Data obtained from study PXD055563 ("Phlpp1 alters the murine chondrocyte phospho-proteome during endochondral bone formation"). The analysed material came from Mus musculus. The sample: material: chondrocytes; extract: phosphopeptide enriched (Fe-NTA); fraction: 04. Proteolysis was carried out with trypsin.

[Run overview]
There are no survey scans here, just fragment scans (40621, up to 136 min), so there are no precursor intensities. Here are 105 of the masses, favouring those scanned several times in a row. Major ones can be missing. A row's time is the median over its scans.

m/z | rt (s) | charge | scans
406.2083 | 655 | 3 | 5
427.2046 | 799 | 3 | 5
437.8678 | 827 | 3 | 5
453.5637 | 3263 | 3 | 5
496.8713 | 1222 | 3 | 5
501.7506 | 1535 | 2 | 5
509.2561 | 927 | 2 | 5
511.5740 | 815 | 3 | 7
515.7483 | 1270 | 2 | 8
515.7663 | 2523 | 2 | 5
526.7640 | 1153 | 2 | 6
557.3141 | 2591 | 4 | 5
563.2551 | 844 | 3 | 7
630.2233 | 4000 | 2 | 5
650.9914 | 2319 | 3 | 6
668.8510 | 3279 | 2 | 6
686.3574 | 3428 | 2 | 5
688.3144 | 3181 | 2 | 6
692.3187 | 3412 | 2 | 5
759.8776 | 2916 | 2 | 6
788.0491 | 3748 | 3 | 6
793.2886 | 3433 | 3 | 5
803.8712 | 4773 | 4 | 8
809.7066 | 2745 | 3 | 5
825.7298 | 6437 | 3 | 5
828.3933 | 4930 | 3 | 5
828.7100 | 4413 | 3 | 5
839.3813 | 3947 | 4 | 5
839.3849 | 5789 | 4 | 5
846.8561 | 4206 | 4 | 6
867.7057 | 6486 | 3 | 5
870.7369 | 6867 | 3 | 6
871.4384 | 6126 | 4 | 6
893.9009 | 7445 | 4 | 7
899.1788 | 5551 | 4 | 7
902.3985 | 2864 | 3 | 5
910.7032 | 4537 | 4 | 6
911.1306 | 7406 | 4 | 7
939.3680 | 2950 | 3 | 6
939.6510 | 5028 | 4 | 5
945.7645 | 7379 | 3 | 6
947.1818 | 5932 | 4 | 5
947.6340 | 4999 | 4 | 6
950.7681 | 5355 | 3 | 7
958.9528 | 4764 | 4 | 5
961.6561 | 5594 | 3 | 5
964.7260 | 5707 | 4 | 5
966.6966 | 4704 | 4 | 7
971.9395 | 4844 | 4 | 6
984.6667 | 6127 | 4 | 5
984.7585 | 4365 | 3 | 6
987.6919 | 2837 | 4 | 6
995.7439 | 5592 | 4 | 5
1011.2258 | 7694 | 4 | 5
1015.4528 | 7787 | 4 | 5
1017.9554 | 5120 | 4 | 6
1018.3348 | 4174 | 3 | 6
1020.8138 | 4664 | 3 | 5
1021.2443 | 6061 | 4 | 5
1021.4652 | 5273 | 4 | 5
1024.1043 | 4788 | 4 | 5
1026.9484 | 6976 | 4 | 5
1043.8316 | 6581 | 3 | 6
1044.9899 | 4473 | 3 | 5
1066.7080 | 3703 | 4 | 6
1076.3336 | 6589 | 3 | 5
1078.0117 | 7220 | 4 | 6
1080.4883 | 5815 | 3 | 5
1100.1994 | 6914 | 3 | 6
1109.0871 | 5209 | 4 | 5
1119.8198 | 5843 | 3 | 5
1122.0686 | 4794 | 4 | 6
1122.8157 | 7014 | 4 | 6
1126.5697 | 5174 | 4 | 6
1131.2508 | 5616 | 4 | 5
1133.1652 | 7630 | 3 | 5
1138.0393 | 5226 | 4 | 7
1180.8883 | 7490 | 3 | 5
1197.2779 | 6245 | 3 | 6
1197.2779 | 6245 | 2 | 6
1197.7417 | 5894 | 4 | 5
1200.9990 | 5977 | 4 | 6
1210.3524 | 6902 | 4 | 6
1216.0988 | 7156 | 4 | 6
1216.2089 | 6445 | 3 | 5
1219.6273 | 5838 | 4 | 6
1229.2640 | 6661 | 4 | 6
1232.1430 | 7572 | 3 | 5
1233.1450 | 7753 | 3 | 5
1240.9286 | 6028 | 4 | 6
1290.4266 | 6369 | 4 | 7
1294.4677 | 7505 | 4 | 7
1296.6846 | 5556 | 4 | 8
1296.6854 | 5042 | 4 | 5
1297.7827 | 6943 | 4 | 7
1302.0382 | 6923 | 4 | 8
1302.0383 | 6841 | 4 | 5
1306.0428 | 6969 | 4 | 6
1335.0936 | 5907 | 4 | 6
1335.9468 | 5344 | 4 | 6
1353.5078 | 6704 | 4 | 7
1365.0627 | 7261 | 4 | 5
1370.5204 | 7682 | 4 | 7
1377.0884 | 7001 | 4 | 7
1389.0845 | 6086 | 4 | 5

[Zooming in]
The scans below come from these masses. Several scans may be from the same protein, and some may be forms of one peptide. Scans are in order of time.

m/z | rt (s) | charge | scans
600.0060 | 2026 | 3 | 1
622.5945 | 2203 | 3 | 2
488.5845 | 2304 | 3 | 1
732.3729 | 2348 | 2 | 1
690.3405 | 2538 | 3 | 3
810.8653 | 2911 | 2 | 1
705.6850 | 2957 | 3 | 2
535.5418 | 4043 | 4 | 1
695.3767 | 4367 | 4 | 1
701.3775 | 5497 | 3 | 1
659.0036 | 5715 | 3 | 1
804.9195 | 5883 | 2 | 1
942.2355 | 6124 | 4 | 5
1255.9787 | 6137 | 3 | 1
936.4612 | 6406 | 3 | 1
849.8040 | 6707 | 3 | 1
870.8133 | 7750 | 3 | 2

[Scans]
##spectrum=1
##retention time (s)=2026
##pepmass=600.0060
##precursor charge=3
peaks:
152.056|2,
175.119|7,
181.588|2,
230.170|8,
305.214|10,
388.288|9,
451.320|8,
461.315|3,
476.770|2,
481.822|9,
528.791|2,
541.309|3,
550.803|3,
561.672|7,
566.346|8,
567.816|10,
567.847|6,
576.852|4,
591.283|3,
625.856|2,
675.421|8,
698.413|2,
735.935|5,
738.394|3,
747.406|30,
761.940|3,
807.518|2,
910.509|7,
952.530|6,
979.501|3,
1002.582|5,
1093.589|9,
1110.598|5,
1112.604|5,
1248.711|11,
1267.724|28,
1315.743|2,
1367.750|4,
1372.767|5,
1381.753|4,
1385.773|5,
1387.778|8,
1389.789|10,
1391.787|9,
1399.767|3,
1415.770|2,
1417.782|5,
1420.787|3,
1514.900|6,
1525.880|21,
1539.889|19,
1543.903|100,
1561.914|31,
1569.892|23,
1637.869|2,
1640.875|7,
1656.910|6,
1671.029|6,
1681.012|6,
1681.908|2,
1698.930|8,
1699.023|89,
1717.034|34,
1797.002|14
Top candidate: [+304.2071]-RK[+304.2071]S[+79.9663]GDDK[+304.2071]
Assignment confidence: 90%
Annotation: whole tag 305.214; b3-H3PO4++ 481.822; y1+ 451.320; y2+ 566.346; b5-H3PO4++ 567.847; y4+ 738.394; b4-NH3++ 550.803; b1+ 461.315

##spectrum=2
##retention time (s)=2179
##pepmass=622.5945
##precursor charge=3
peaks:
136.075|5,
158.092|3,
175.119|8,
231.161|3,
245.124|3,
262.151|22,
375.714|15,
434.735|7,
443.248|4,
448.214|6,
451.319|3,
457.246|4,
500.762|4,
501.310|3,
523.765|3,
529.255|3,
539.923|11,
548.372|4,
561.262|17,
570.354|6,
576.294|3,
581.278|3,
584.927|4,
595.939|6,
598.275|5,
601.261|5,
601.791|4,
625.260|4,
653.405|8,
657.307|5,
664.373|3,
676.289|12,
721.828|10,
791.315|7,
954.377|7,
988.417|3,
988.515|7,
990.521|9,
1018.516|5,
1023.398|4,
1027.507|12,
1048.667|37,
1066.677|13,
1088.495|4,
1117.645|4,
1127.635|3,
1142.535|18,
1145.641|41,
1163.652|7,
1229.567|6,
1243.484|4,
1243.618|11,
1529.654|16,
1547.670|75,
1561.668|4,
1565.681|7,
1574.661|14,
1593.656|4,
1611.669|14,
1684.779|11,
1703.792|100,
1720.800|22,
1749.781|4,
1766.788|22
Top candidate: [+304.2071]-RGYS[+79.9663]YDDSM[+15.9949]ESR
Assignment confidence: 80%
Other contenders: [+304.2071]-RGYSY[+79.9663]DDSM[+15.9949]ESR - 5%
The site of the modification is ambiguous.
Annotation (top candidate): y2+ 262.151; y5-CH4SO+ 561.262; b4-H3PO4++ 375.714; y6-CH4SO+ 676.289; a3+ 653.405; y1+ 175.119; y8-CH4SO+ 954.377; y7-CH4SO+ 791.315; Imm-Y 136.075; p-CH4SO+++ 601.261; y5+ 625.260; b11-H3PO4+ 1593.656; b5-H3PO4++ 457.246; y2-NH3+ 245.124; b2-NH3+ 501.310; b3-NH3+ 664.373; y1-NH3+ 158.092; b1++ 231.161

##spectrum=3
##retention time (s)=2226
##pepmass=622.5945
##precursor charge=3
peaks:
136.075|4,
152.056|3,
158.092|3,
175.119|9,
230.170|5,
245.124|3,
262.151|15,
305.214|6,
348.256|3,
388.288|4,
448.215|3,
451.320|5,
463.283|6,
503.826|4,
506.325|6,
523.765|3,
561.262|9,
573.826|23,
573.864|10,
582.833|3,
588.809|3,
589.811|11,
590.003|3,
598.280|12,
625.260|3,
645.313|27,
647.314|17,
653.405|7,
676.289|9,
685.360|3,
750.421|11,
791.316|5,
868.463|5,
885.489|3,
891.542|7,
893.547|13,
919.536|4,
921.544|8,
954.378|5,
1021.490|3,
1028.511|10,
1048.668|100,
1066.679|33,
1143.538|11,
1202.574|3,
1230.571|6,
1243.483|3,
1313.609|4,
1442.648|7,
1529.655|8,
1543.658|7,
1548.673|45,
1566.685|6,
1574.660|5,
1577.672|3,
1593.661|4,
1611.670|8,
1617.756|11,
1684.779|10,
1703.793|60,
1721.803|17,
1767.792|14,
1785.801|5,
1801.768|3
Top candidate: [+304.2071]-RGYS[+79.9663]YDDSM[+15.9949]ESR
Assignment confidence: 85%
Other contenders: [+304.2071]-RGYSYDDS[+79.9663]M[+15.9949]ESR - 5%
The site of the modification is ambiguous.
Annotation (top candidate): y2+ 262.151; b7-H3PO4+ 1143.538; b4-H3PO4+ 750.421; b6-H3PO4+ 1028.511; y6-CH4SO+ 676.289; y1+ 175.119; y5-CH4SO+ 561.262; a3+ 653.405; b8-H3PO4+ 1230.571; whole tag 305.214; y7-CH4SO+ 791.316; y8-CH4SO+ 954.378; b11-H3PO4+ 1593.661; Imm-Y 136.075; y1-NH3+ 158.092; y5+ 625.260; y2-NH3+ 245.124

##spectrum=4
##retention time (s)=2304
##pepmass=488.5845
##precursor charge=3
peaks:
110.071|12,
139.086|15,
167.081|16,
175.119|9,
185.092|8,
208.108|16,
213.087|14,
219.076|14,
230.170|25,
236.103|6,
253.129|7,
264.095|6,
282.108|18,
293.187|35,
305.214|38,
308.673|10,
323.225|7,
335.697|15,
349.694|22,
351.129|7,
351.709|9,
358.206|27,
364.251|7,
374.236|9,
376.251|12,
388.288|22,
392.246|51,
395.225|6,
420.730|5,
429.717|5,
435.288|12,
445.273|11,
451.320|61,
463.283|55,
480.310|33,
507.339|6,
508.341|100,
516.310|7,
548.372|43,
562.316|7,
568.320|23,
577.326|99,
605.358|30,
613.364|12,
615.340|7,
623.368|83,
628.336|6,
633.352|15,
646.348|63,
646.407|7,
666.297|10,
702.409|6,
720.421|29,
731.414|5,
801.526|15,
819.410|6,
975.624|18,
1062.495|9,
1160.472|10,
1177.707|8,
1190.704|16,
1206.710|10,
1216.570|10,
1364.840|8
Top candidate: [+304.2071]-SANS[+79.9663]PDGK[+304.2071]
Assignment confidence: 99%
Annotation: y2+ 508.341; b3+ 577.326; y3+ 623.368; b4-H3PO4+ 646.348; y1+ 451.320; b2+ 463.283; b1+ 392.246; whole tag 305.214; y3-H2O+ 605.358; y4+ 720.421; int PD 213.087; a2+ 435.288; b2-H2O+ 445.273; y4-H2O++ 351.709; int PD-CO 185.092; a1+ 364.251; y4-H2O+ 702.409; y5-H3PO4++ 395.225

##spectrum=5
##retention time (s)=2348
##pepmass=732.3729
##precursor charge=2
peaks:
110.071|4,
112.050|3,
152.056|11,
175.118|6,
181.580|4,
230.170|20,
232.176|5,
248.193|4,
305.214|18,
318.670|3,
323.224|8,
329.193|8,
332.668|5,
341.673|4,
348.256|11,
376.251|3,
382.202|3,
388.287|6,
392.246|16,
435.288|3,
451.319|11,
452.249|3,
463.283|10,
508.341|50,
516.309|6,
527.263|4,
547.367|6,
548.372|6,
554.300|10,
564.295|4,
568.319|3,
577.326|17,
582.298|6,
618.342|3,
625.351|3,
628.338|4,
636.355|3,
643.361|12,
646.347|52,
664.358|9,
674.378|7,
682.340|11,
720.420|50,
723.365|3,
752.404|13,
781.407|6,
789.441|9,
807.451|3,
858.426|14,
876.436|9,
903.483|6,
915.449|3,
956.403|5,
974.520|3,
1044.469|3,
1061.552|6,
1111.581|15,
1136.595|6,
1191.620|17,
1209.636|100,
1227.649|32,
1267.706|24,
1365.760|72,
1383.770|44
The same neutral mass as scan 4, in a different charge state. The peaks in common include scan 4's b1+, b2+, b3+, y1+, y2+ and y4+.
Top candidate: [+304.2071]-SANS[+79.9663]PDGK[+304.2071]
Assignment confidence: 99%
Annotation: b4-H3PO4+ 646.347; y2+ 508.341; y4+ 720.420; whole tag 305.214; b3+ 577.326; b1+ 392.246; b6-H3PO4+ 858.426; y1+ 451.319; b2+ 463.283; y5-H3PO4+ 789.441; y6-H3PO4+ 903.483; b6+ 956.403; y7-H3PO4+ 974.520; y6-H3PO4++ 452.249; a2+ 435.288; p-H2O++ 723.365; b7-H3PO4+ 915.449

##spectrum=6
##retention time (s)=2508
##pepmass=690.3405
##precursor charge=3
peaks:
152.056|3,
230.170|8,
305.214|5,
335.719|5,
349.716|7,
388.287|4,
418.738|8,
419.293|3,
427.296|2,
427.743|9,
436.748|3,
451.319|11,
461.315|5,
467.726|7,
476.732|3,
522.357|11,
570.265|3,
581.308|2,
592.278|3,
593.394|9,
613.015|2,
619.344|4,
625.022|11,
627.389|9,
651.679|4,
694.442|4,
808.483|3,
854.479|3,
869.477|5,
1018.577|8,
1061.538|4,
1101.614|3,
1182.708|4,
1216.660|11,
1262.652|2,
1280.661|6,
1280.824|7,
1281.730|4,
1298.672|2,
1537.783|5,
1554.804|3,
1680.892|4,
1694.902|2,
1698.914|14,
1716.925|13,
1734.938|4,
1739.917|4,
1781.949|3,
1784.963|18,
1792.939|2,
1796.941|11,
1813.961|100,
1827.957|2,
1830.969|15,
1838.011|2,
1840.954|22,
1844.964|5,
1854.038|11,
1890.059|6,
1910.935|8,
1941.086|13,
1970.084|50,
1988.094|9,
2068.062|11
Top candidate: [+304.2071]-RPS[+79.9663]ASS[+79.9663]PNNTAAK[+304.2071]
Assignment confidence: 60%
Other contenders: [+304.2071]-RPS[+79.9663]AS[+79.9663]SPNNTAAK[+304.2071] - 20%; [+304.2071]-RPSAS[+79.9663]S[+79.9663]PNNTAAK[+304.2071] - 5%
The site of the modification is ambiguous.
Annotation (top candidate): y2+ 522.357; y1+ 451.319; b3-H3PO4+ 627.389; y3+ 593.394; b4-H3PO4++ 349.716; b1+ 461.315; whole tag 305.214; y4+ 694.442; y5+ 808.483; b6-H3PO4++ 476.732

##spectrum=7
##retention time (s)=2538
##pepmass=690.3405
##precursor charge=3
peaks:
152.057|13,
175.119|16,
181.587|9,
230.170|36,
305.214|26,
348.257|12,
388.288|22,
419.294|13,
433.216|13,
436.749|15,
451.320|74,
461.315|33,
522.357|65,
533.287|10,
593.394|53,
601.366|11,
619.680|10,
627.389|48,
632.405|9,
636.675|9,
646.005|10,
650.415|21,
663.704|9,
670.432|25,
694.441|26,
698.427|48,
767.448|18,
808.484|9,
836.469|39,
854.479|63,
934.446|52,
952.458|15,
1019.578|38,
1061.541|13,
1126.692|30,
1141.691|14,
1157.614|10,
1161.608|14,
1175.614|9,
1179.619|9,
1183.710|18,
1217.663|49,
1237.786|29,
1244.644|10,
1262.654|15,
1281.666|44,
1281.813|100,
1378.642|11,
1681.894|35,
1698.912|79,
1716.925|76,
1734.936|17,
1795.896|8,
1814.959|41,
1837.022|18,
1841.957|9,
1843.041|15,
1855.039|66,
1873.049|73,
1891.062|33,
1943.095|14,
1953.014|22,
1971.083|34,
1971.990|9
Top candidate: [+304.2071]-RPS[+79.9663]AS[+79.9663]SPNNTAAK[+304.2071]
Assignment confidence: 75%
Other contenders: [+304.2071]-RPS[+79.9663]ASS[+79.9663]PNNTAAK[+304.2071] - 15%; [+304.2071]-RPSAS[+79.9663]S[+79.9663]PNNTAAK[+304.2071] - 10%
The site of the modification is ambiguous.
Annotation (top candidate): y1+ 451.320; y2+ 522.357; y3+ 593.394; b3-H3PO4+ 627.389; b4-H3PO4+ 698.427; y7+ 1019.578; b1+ 461.315; y4+ 694.441; whole tag 305.214; b6-H3PO4+ 952.458; b5-H3PO4++ 433.216; b10-H3PO4+ 1378.642; y5+ 808.484

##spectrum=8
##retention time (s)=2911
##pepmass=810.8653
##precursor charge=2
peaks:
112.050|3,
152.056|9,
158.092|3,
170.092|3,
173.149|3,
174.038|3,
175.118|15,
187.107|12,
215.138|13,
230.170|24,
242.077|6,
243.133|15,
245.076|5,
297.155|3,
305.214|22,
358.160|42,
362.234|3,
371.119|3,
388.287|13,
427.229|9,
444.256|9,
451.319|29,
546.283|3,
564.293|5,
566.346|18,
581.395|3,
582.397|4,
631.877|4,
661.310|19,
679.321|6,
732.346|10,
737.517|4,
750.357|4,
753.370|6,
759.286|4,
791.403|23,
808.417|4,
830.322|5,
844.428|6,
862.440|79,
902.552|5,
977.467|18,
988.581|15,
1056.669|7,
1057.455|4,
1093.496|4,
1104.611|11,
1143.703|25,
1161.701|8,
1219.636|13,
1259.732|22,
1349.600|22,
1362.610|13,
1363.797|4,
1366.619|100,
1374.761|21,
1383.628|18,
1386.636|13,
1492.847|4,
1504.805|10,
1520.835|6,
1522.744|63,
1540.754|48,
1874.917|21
Top candidate: [+304.2071]-GS[+79.9663]DDAPYSPTAR
Assignment confidence: 99%
Annotation: y8+ 862.440; y7+ 791.403; whole tag 305.214; b4-H3PO4+ 661.310; y9+ 977.467; y1+ 175.118; b5-H3PO4+ 732.346; y4+ 444.256; y4-NH3+ 427.229; y8-H2O+ 844.428; b5+ 830.322; b4+ 759.286; b3-H3PO4+ 546.283; y1-NH3+ 158.092; b1+ 362.234

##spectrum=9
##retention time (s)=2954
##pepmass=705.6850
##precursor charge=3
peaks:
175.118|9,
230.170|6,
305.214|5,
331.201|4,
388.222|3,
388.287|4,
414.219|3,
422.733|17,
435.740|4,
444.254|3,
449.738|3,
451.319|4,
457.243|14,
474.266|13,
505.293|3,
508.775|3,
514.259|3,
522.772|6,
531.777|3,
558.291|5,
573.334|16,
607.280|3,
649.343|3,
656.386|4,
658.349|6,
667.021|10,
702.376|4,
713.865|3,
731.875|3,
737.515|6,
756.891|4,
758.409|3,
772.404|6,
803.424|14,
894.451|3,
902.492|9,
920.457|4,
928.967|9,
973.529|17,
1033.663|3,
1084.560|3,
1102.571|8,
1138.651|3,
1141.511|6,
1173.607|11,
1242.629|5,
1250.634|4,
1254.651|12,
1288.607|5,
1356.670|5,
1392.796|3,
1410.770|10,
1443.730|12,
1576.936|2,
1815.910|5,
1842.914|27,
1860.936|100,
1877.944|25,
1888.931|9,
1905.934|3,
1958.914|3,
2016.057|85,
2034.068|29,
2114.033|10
Top candidate: [+304.2071]-AERNS[+79.9663]AEAVTEVPTTR
Assignment confidence: 99%
Annotation: b5-H3PO4++ 422.733; y9+ 973.529; y5+ 573.334; y4-NH3+ 457.243; y7+ 803.424; y4+ 474.266; y11+ 1173.607; y1+ 175.118; y8+ 902.492; y10+ 1102.571; b7-H3PO4++ 522.772; b10-H3PO4++ 658.349; b12-H3PO4++ 772.404; y12-H3PO4+ 1242.629; whole tag 305.214; b8-H3PO4++ 558.291; y13-H3PO4+ 1356.670; y14-H3PO4++ 756.891; b3++ 331.201; y6+ 702.376; b4-NH3+ 758.409; b4++ 388.222; y10-H2O+ 1084.560; b2+ 505.293; b8++ 607.280

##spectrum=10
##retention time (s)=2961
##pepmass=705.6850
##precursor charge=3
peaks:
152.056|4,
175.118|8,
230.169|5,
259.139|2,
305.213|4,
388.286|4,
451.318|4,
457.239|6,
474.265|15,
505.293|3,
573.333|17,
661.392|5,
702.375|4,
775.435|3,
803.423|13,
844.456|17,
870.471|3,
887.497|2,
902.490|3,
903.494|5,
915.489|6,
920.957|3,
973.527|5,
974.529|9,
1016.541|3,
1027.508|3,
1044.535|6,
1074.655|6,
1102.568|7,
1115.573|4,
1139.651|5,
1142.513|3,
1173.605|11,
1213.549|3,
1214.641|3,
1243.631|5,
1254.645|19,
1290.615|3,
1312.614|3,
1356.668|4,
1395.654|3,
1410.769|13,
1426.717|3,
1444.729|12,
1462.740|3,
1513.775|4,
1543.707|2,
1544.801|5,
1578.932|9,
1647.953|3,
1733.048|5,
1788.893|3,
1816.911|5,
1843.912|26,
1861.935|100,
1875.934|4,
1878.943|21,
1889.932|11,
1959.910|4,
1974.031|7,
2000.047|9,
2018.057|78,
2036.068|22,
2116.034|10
Same precursor as scan 9 and at about the same time. Recurring here: scan 9's y4+, y5+, y6+, y7+, y8+, y9+, y10+ and y11+.
Top candidate: [+304.2071]-AERNS[+79.9663]AEAVTEVPTTR
Assignment confidence: 99%
Annotation: y5+ 573.333; b5-H3PO4+ 844.456; y4+ 474.265; y7+ 803.423; b11-H3PO4+ 1444.729; y11+ 1173.605; y1+ 175.118; y10+ 1102.568; b6-H3PO4+ 915.489; y4-NH3+ 457.239; b7-H3PO4+ 1044.535; b3+ 661.392; y9+ 973.527; y6+ 702.375; b8-H3PO4+ 1115.573; y13-H3PO4+ 1356.668; whole tag 305.213; b4+ 775.435; b7+ 1142.513; b9+ 1312.614; y8+ 902.490; b2+ 505.293; b9-H3PO4+ 1214.641; b8+ 1213.549; b10-H2O+ 1395.654; y2-NH3+ 259.139

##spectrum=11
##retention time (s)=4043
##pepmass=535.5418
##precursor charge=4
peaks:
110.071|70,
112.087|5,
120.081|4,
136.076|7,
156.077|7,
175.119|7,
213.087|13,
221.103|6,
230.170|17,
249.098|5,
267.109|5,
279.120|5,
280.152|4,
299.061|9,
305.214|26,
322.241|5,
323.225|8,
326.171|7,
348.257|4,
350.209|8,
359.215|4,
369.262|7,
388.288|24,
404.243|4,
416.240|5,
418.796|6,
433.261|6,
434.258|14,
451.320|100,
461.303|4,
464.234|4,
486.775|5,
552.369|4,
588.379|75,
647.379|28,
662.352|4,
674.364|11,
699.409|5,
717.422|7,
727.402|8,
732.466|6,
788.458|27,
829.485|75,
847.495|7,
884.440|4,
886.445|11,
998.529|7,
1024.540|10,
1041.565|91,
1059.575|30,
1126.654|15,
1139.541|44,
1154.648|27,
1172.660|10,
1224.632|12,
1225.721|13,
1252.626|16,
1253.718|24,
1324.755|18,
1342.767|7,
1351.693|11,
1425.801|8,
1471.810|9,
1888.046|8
Top candidate: [+304.2071]-EGRLS[+79.9663]PDIVAEHK[+304.2071]
Assignment confidence: 99%
Annotation: y1+ 451.320; b7-H3PO4+ 1041.565; b5-H3PO4+ 829.485; y2+ 588.379; Imm-H 110.071; b7+ 1139.541; b3+ 647.379; y4+ 788.458; b8-H3PO4+ 1154.648; whole tag 305.214; b9-H3PO4+ 1253.718; b10-H3PO4+ 1324.755; b8+ 1252.626; b1+ 434.258; int PD 213.087; a8+ 1224.632; b9+ 1351.693; b11-H3PO4++ 727.402; y3-H2O++ 350.209; int PDI 326.171; y3+ 717.422; int EH-H2O 249.098; y3-H2O+ 699.409; int EH 267.109; Imm-R-NH3 112.087; y3++ 359.215; b5++ 464.234

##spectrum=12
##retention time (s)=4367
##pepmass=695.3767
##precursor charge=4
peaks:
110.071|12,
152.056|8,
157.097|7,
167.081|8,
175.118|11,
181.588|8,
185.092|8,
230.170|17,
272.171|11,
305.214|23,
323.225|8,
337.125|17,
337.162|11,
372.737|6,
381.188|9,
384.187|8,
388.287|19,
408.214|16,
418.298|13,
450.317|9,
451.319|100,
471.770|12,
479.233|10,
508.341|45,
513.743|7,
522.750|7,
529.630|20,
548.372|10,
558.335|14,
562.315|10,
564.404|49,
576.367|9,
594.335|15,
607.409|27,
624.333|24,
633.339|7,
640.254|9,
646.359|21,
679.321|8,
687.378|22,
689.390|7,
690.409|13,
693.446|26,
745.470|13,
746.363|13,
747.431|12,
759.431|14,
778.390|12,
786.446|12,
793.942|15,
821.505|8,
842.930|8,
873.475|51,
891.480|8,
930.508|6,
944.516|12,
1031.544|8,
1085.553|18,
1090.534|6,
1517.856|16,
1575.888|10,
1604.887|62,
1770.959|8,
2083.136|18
Top candidate: [+304.2071]-LGTGGGGS[+79.9663]PDK[+304.2071]SPSAQELK[+304.2071]
Assignment confidence: 85%
Other contenders: [+304.2071]-LGTGGGGSPDK[+304.2071]S[+79.9663]PSAQELK[+304.2071] - 10%
The site of the modification is ambiguous.
Annotation (top candidate): y1+ 451.319; b12-H3PO4+ 1604.887; b8-H3PO4+ 873.475; y2+ 564.404; y3+ 693.446; whole tag 305.214; b10-H3PO4+ 1085.553; b11-H3PO4+ 1517.856; b11-H3PO4++ 759.431; b5+ 690.409; b1+ 418.298; b7-H2O+ 786.446; b6+ 747.431; a3+ 548.372; b3+ 576.367; b12-H2O++ 842.930; int SP-H2O 167.081; y4+ 821.505; int PSAQ 384.187; int SP 185.092; int SP-CO 157.097; b15-H3PO4++ 930.508

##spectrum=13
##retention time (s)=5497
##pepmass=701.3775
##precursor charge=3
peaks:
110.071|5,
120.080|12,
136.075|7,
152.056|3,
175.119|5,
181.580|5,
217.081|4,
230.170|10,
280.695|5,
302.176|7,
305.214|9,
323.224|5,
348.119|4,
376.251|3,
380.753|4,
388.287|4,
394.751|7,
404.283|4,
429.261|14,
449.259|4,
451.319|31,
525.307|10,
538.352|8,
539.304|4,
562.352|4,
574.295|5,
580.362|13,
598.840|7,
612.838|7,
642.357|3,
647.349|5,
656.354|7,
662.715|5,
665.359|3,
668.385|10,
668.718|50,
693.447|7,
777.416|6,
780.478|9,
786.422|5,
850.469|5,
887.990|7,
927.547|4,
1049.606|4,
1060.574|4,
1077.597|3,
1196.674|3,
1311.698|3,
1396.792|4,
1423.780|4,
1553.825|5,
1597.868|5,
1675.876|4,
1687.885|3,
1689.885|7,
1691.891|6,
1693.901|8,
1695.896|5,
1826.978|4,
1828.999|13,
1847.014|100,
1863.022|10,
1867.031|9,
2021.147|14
Top candidate: [+304.2071]-VRVES[+79.9663]GYFSLEK[+304.2071]
Assignment confidence: 99%
Annotation: p-H3PO4+++ 668.718; y1+ 451.319; b5-H3PO4++ 429.261; y2+ 580.362; Imm-F 120.080; whole tag 305.214; y4+ 780.478; b9-H3PO4++ 656.354; b8-H3PO4++ 612.838; b4++ 394.751; y3+ 693.447; Imm-Y 136.075; b11-H3PO4++ 777.416; b11-H3PO4+ 1553.825; b2++ 280.695; b7-H3PO4++ 539.304; y5+ 927.547; y2-H2O+ 562.352; b1+ 404.283; b7-H3PO4+ 1077.597; b9-H3PO4+ 1311.698

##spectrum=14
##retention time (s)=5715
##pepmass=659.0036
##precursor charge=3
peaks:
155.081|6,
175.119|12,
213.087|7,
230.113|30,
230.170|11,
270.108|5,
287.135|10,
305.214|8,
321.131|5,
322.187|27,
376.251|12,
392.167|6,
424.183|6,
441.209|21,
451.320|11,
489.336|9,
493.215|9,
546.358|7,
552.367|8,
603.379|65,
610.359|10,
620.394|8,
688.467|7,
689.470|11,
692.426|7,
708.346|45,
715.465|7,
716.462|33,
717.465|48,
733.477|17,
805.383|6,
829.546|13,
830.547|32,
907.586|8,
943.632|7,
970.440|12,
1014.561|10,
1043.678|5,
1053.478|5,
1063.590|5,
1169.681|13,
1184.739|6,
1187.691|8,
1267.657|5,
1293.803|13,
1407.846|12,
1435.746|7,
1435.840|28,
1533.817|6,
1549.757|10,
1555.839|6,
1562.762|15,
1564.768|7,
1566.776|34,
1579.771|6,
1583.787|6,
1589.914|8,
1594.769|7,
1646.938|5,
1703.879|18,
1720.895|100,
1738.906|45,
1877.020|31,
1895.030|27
Top candidate: [+304.2071]-SK[+304.2071]T[+79.9663]FDWAEFR
Assignment confidence: 80%
Other contenders: [+304.2071]-S[+79.9663]K[+304.2071]TFDWAEFR - 10%
The site of the modification is ambiguous.
Annotation (top candidate): y5+ 708.346; y2+ 322.187; b5-H3PO4+ 1169.681; y1+ 175.119; y7+ 970.440; whole tag 305.214; b3-H3PO4+ 907.586; b8-H3PO4+ 1555.839; y8-H3PO4+ 1053.478; b5+ 1267.657

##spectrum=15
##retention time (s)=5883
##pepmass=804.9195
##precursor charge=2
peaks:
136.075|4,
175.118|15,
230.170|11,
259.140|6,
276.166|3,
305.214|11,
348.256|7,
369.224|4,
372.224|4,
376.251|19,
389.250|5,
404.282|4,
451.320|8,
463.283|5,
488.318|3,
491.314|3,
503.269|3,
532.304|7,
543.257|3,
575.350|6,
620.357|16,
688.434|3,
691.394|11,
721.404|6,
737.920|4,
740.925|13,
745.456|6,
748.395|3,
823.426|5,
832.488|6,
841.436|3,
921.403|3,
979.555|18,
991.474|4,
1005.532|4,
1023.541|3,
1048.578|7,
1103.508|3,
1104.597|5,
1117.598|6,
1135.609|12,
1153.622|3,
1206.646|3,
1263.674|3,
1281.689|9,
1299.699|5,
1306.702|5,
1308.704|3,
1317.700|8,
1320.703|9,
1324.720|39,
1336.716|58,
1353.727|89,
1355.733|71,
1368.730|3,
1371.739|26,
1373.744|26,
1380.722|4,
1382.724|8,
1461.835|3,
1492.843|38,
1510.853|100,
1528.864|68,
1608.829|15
Top candidate: [+304.2071]-ASS[+79.9663]FSGISVLTR
Assignment confidence: 99%
Annotation: b1+ 376.251; y9+ 979.555; p+ 1608.829; y1+ 175.118; y11-H3PO4+ 1135.609; whole tag 305.214; b3-H3PO4+ 532.304; a1+ 348.256; y10-H3PO4+ 1048.578; y5+ 575.350; y7+ 745.456; y2-NH3+ 259.140; y8+ 832.488; b6-H3PO4+ 823.426; y3+ 389.250; b2+ 463.283; y3-NH3+ 372.224; y2+ 276.166; y4+ 488.318; b8-H3PO4+ 1023.541; y6+ 688.434; b8-H2O+ 1103.508; b6+ 921.403

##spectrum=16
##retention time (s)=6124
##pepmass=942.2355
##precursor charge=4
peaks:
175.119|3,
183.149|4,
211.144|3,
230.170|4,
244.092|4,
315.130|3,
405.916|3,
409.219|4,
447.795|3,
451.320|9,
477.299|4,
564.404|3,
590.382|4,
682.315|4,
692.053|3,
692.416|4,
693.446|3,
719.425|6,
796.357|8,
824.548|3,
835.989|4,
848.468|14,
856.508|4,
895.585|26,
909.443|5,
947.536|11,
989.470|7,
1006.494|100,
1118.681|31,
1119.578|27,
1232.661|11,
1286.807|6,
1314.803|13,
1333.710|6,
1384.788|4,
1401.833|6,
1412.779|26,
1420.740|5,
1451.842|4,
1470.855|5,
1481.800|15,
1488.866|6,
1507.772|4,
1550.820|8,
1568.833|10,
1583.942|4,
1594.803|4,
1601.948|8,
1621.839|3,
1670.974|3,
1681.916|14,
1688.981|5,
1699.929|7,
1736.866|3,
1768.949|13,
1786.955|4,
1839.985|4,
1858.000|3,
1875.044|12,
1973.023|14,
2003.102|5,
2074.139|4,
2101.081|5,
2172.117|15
Top candidate: [+304.2071]-SK[+304.2071]APGS[+79.9663]PVSSLSADQASSSTLLPLNSGEFSR
Assignment confidence: 98%
Annotation: y9+ 1006.494; b6-H3PO4+ 1118.681; y10+ 1119.578; b3+ 895.585; b8+ 1412.779; b9-H2O+ 1481.800; b16+ 2172.117; b11-H2O+ 1681.916; b14+ 1973.023; b8-H3PO4+ 1314.803; b12-H2O+ 1768.949; b14-H3PO4+ 1875.044; y11+ 1232.661; b10-H2O+ 1568.833; y7+ 796.357; b11-H3PO4+ 1601.948; b11+ 1699.929; y9-NH3+ 989.470; y12+ 1333.710; b10-H3PO4+ 1488.866; b9-H3PO4+ 1401.833; y13+ 1420.740; b12-H3PO4+ 1688.981; b15+ 2101.081; y8+ 909.443; b15-H3PO4+ 2003.102; a8+ 1384.788; y6+ 682.315; b16-H3PO4+ 2074.139; y15+ 1594.803; int DQ 244.092; y14+ 1507.772; b12+ 1786.955; b13-H2O+ 1839.985; int LP-CO 183.149; y3+ 409.219; b13+ 1858.000; b2+ 824.548; y1+ 175.119; int ADQ 315.130; int LP 211.144

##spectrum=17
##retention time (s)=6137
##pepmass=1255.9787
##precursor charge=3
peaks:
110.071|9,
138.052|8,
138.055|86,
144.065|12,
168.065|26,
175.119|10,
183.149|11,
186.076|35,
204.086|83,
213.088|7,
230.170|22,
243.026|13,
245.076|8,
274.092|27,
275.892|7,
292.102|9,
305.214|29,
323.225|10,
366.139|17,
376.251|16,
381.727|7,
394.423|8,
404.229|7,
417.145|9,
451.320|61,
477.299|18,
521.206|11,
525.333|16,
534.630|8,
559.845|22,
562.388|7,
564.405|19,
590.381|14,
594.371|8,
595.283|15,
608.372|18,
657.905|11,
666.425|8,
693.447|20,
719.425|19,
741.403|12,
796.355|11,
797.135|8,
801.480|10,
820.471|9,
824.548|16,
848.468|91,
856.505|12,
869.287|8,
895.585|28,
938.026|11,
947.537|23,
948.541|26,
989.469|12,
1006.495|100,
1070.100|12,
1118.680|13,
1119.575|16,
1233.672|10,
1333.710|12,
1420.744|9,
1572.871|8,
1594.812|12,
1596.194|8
Same neutral mass as scan 16, in a different charge state and at about the same time. The peaks in common include that scan's b3+, y1+, y7+, y9+, y10+, y12+, y13+ and y15+.
Top candidate: [+304.2071]-SK[+304.2071]APGS[+79.9663]PVSSLSADQASSSTLLPLNSGEFSR
Assignment confidence: 99%
Annotation: y9+ 1006.495; whole tag 305.214; b3+ 895.585; b6-H3PO4++ 559.845; b7-H3PO4++ 608.372; b5++ 525.333; y10+ 1119.575; b2+ 824.548; y5+ 595.283; b6-H3PO4+ 1118.680; b9-H2O++ 741.403; y9-NH3+ 989.469; y12+ 1333.710; y15+ 1594.812; b14-H3PO4++ 938.026; b8-H3PO4++ 657.905; y7+ 796.355; b11-H3PO4++ 801.480; y1+ 175.119; y13+ 1420.744

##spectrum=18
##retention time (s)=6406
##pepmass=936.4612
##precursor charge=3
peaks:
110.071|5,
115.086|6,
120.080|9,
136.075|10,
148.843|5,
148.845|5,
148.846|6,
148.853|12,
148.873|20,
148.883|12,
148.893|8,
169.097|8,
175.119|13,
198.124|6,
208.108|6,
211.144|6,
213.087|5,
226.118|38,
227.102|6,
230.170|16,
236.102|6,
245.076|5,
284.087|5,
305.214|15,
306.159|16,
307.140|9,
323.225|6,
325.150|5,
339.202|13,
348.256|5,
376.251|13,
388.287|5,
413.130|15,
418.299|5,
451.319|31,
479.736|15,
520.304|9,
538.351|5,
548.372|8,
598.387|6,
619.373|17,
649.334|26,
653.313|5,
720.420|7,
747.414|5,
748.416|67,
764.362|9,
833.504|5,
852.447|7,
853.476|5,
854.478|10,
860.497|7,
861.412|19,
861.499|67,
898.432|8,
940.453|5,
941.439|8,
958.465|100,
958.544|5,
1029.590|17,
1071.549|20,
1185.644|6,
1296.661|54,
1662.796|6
Top candidate: [+304.2071]-AGSVELPASS[+79.9663]PMPQLPPDTLEMR
Assignment confidence: 80%
Other contenders: [+304.2071]-AGSVELPAS[+79.9663]SPMPQLPPDTLEMR - 15%
The site of the modification is ambiguous.
Annotation (top candidate): y8+ 958.465; b5+ 748.416; b6+ 861.499; y11+ 1296.661; int PQ 226.118; y5+ 649.334; y9+ 1071.549; y7+ 861.412; b4+ 619.373; b8+ 1029.590; y2+ 306.159; y8++ 479.736; whole tag 305.214; y1+ 175.119; int PQL 339.202; b1+ 376.251; b3+ 520.304; y6+ 764.362; y8-NH3+ 941.439; int PA 169.097; a5+ 720.420; int PQ-CO 198.124; b10-H3PO4+ 1185.644; int LP 211.144; int PD 213.087; a6+ 833.504; int PPDTLE 653.313; b7+ 958.544; y8-H2O+ 940.453; a1+ 348.256

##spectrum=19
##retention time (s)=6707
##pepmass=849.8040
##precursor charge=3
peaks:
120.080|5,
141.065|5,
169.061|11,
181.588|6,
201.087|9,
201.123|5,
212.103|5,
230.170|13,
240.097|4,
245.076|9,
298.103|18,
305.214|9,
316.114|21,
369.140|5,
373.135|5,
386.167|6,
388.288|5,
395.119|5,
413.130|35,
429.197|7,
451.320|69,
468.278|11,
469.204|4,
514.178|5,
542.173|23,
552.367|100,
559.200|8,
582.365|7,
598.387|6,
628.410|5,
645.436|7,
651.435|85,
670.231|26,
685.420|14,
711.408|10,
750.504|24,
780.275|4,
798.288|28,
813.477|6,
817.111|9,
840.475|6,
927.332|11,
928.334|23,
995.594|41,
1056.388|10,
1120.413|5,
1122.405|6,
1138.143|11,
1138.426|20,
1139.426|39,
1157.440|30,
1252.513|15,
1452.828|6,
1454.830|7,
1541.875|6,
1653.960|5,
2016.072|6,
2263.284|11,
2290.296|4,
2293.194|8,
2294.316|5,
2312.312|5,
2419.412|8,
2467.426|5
Top candidate: [+304.2071]-ALRPPSS[+79.9663]PGVFGALQSFK[+304.2071]
Assignment confidence: 75%
Other contenders: [+304.2071]-ALRPPS[+79.9663]SPGVFGALQSFK[+304.2071] - 15%
The site of the modification is ambiguous.
Annotation (top candidate): y1+ 451.320; b7-H3PO4+ 995.594; y3+ 685.420; whole tag 305.214; y11+ 1454.830; b3+ 645.436; y4+ 813.477; y2+ 598.387; b12-H3PO4+ 1452.828; b3-NH3+ 628.410; Imm-F 120.080

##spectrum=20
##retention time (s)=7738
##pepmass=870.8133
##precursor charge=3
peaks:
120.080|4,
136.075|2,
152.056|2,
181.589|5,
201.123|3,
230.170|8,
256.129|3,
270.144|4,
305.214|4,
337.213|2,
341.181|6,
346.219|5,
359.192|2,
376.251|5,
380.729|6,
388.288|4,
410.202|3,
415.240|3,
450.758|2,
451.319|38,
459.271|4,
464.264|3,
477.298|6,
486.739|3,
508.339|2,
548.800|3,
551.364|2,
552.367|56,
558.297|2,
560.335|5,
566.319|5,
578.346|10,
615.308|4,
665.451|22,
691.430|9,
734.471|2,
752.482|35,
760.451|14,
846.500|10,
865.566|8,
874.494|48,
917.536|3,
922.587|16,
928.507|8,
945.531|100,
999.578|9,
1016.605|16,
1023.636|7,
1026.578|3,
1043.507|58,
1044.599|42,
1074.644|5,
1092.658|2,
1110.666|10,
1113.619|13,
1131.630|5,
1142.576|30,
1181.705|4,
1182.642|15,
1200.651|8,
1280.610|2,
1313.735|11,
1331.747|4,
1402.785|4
Top candidate: [+304.2071]-ATTLS[+79.9663]NAVSSLASTGLSLTK[+304.2071]
Assignment confidence: 99%
Annotation: b7-H3PO4+ 945.531; b7+ 1043.507; y2+ 552.367; b6-H3PO4+ 874.494; b8-H3PO4+ 1044.599; y1+ 451.319; y4+ 752.482; b8+ 1142.576; y3+ 665.451; y6+ 922.587; b5-H3PO4+ 760.451; b3+ 578.346; y8+ 1110.666; b4+ 691.430; y5+ 865.566; y7+ 1023.636; b2+ 477.298; b9-H3PO4+ 1131.630; b1+ 376.251; b3-H2O+ 560.335; y9+ 1181.705; b12-H3PO4+ 1402.785; b11-H3PO4+ 1331.747; whole tag 305.214; int SL 201.123; y4-H2O+ 734.471; y8-H2O+ 1092.658; int SSLA 359.192

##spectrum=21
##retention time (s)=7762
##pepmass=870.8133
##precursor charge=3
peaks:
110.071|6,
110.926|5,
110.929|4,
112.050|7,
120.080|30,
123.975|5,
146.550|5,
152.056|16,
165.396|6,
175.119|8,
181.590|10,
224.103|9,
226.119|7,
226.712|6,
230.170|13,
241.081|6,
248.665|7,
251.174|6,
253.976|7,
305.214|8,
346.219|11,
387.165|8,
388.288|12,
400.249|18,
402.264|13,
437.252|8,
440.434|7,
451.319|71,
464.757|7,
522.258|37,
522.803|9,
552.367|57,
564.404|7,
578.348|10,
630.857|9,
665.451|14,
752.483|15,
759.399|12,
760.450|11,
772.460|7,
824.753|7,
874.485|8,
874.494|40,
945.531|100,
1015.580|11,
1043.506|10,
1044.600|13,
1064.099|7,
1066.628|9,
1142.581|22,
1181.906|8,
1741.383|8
The same precursor as scan 20 and at about the same time. The peaks in common include scan 20's b3+, b7+, b8+, y1+, y2+, y3+ and y4+.
Top candidate: [+304.2071]-ATTLS[+79.9663]NAVSSLASTGLSLTK[+304.2071]
Assignment confidence: 90%
Annotation: b7-H3PO4+ 945.531; y1+ 451.319; y2+ 552.367; b6-H3PO4+ 874.494; b8+ 1142.581; y4+ 752.483; y3+ 665.451; b8-H3PO4+ 1044.600; b5-H3PO4+ 760.450; b7+ 1043.506; b3+ 578.348; whole tag 305.214

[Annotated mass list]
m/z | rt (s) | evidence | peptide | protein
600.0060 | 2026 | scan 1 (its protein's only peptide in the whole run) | [+304.2071]-RK[+304.2071]S[+79.9663]GDDK[+304.2071] | Ccar1 (rests on one peptide)
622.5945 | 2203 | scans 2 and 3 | [+304.2071]-RGYS[+79.9663]YDDSM[+15.9949]ESR (site uncertain) | Cwc22
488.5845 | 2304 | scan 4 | [+304.2071]-SANS[+79.9663]PDGK[+304.2071] | Eef2
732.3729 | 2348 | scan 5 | [+304.2071]-SANS[+79.9663]PDGK[+304.2071] | Eef2
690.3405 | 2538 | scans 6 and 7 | [+304.2071]-RPS[+79.9663]AS[+79.9663]SPNNTAAK[+304.2071] (site uncertain) | Phf2
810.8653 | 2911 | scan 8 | [+304.2071]-GS[+79.9663]DDAPYSPTAR | Phf2
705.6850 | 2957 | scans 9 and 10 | [+304.2071]-AERNS[+79.9663]AEAVTEVPTTR | Rlim
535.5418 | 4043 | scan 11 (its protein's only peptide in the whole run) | [+304.2071]-EGRLS[+79.9663]PDIVAEHK[+304.2071] | Nqo1 (rests on one peptide)
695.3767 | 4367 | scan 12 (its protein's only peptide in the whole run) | [+304.2071]-LGTGGGGS[+79.9663]PDK[+304.2071]SPSAQELK[+304.2071] (site uncertain) | Stub1 (rests on one peptide)
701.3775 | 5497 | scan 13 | [+304.2071]-VRVES[+79.9663]GYFSLEK[+304.2071] | Mprip
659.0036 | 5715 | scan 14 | [+304.2071]-SK[+304.2071]T[+79.9663]FDWAEFR (site uncertain) | Mprip
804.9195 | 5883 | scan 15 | [+304.2071]-ASS[+79.9663]FSGISVLTR | R3hdm1
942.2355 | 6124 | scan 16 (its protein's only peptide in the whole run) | [+304.2071]-SK[+304.2071]APGS[+79.9663]PVSSLSADQASSSTLLPLNSGEFSR | Aspscr1 (rests on one peptide)
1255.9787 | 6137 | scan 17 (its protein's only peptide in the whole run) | [+304.2071]-SK[+304.2071]APGS[+79.9663]PVSSLSADQASSSTLLPLNSGEFSR | Aspscr1 (rests on one peptide)
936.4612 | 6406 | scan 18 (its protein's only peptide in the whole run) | [+304.2071]-AGSVELPASS[+79.9663]PMPQLPPDTLEMR (site uncertain) | Rpp25l (rests on one peptide)
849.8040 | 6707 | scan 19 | [+304.2071]-ALRPPSS[+79.9663]PGVFGALQSFK[+304.2071] (site uncertain) | Phf2
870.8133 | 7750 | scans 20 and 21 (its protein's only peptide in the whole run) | [+304.2071]-ATTLS[+79.9663]NAVSSLASTGLSLTK[+304.2071] | Picalm (rests on one peptide)

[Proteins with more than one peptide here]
- Scans 6, 7, 8 and 19: 3 peptides of Lysine-specific demethylase PHF2 (Phf2, Q9WTU0). These scans cover residues 645-662, 892-903 and 1055-1067 of its 1096 residues.
- Scans 13 and 14: 2 peptides of Myosin phosphatase Rho-interacting protein (Mprip, P97434). These scans cover residues 262-273 and 538-547 of its 1024 residues.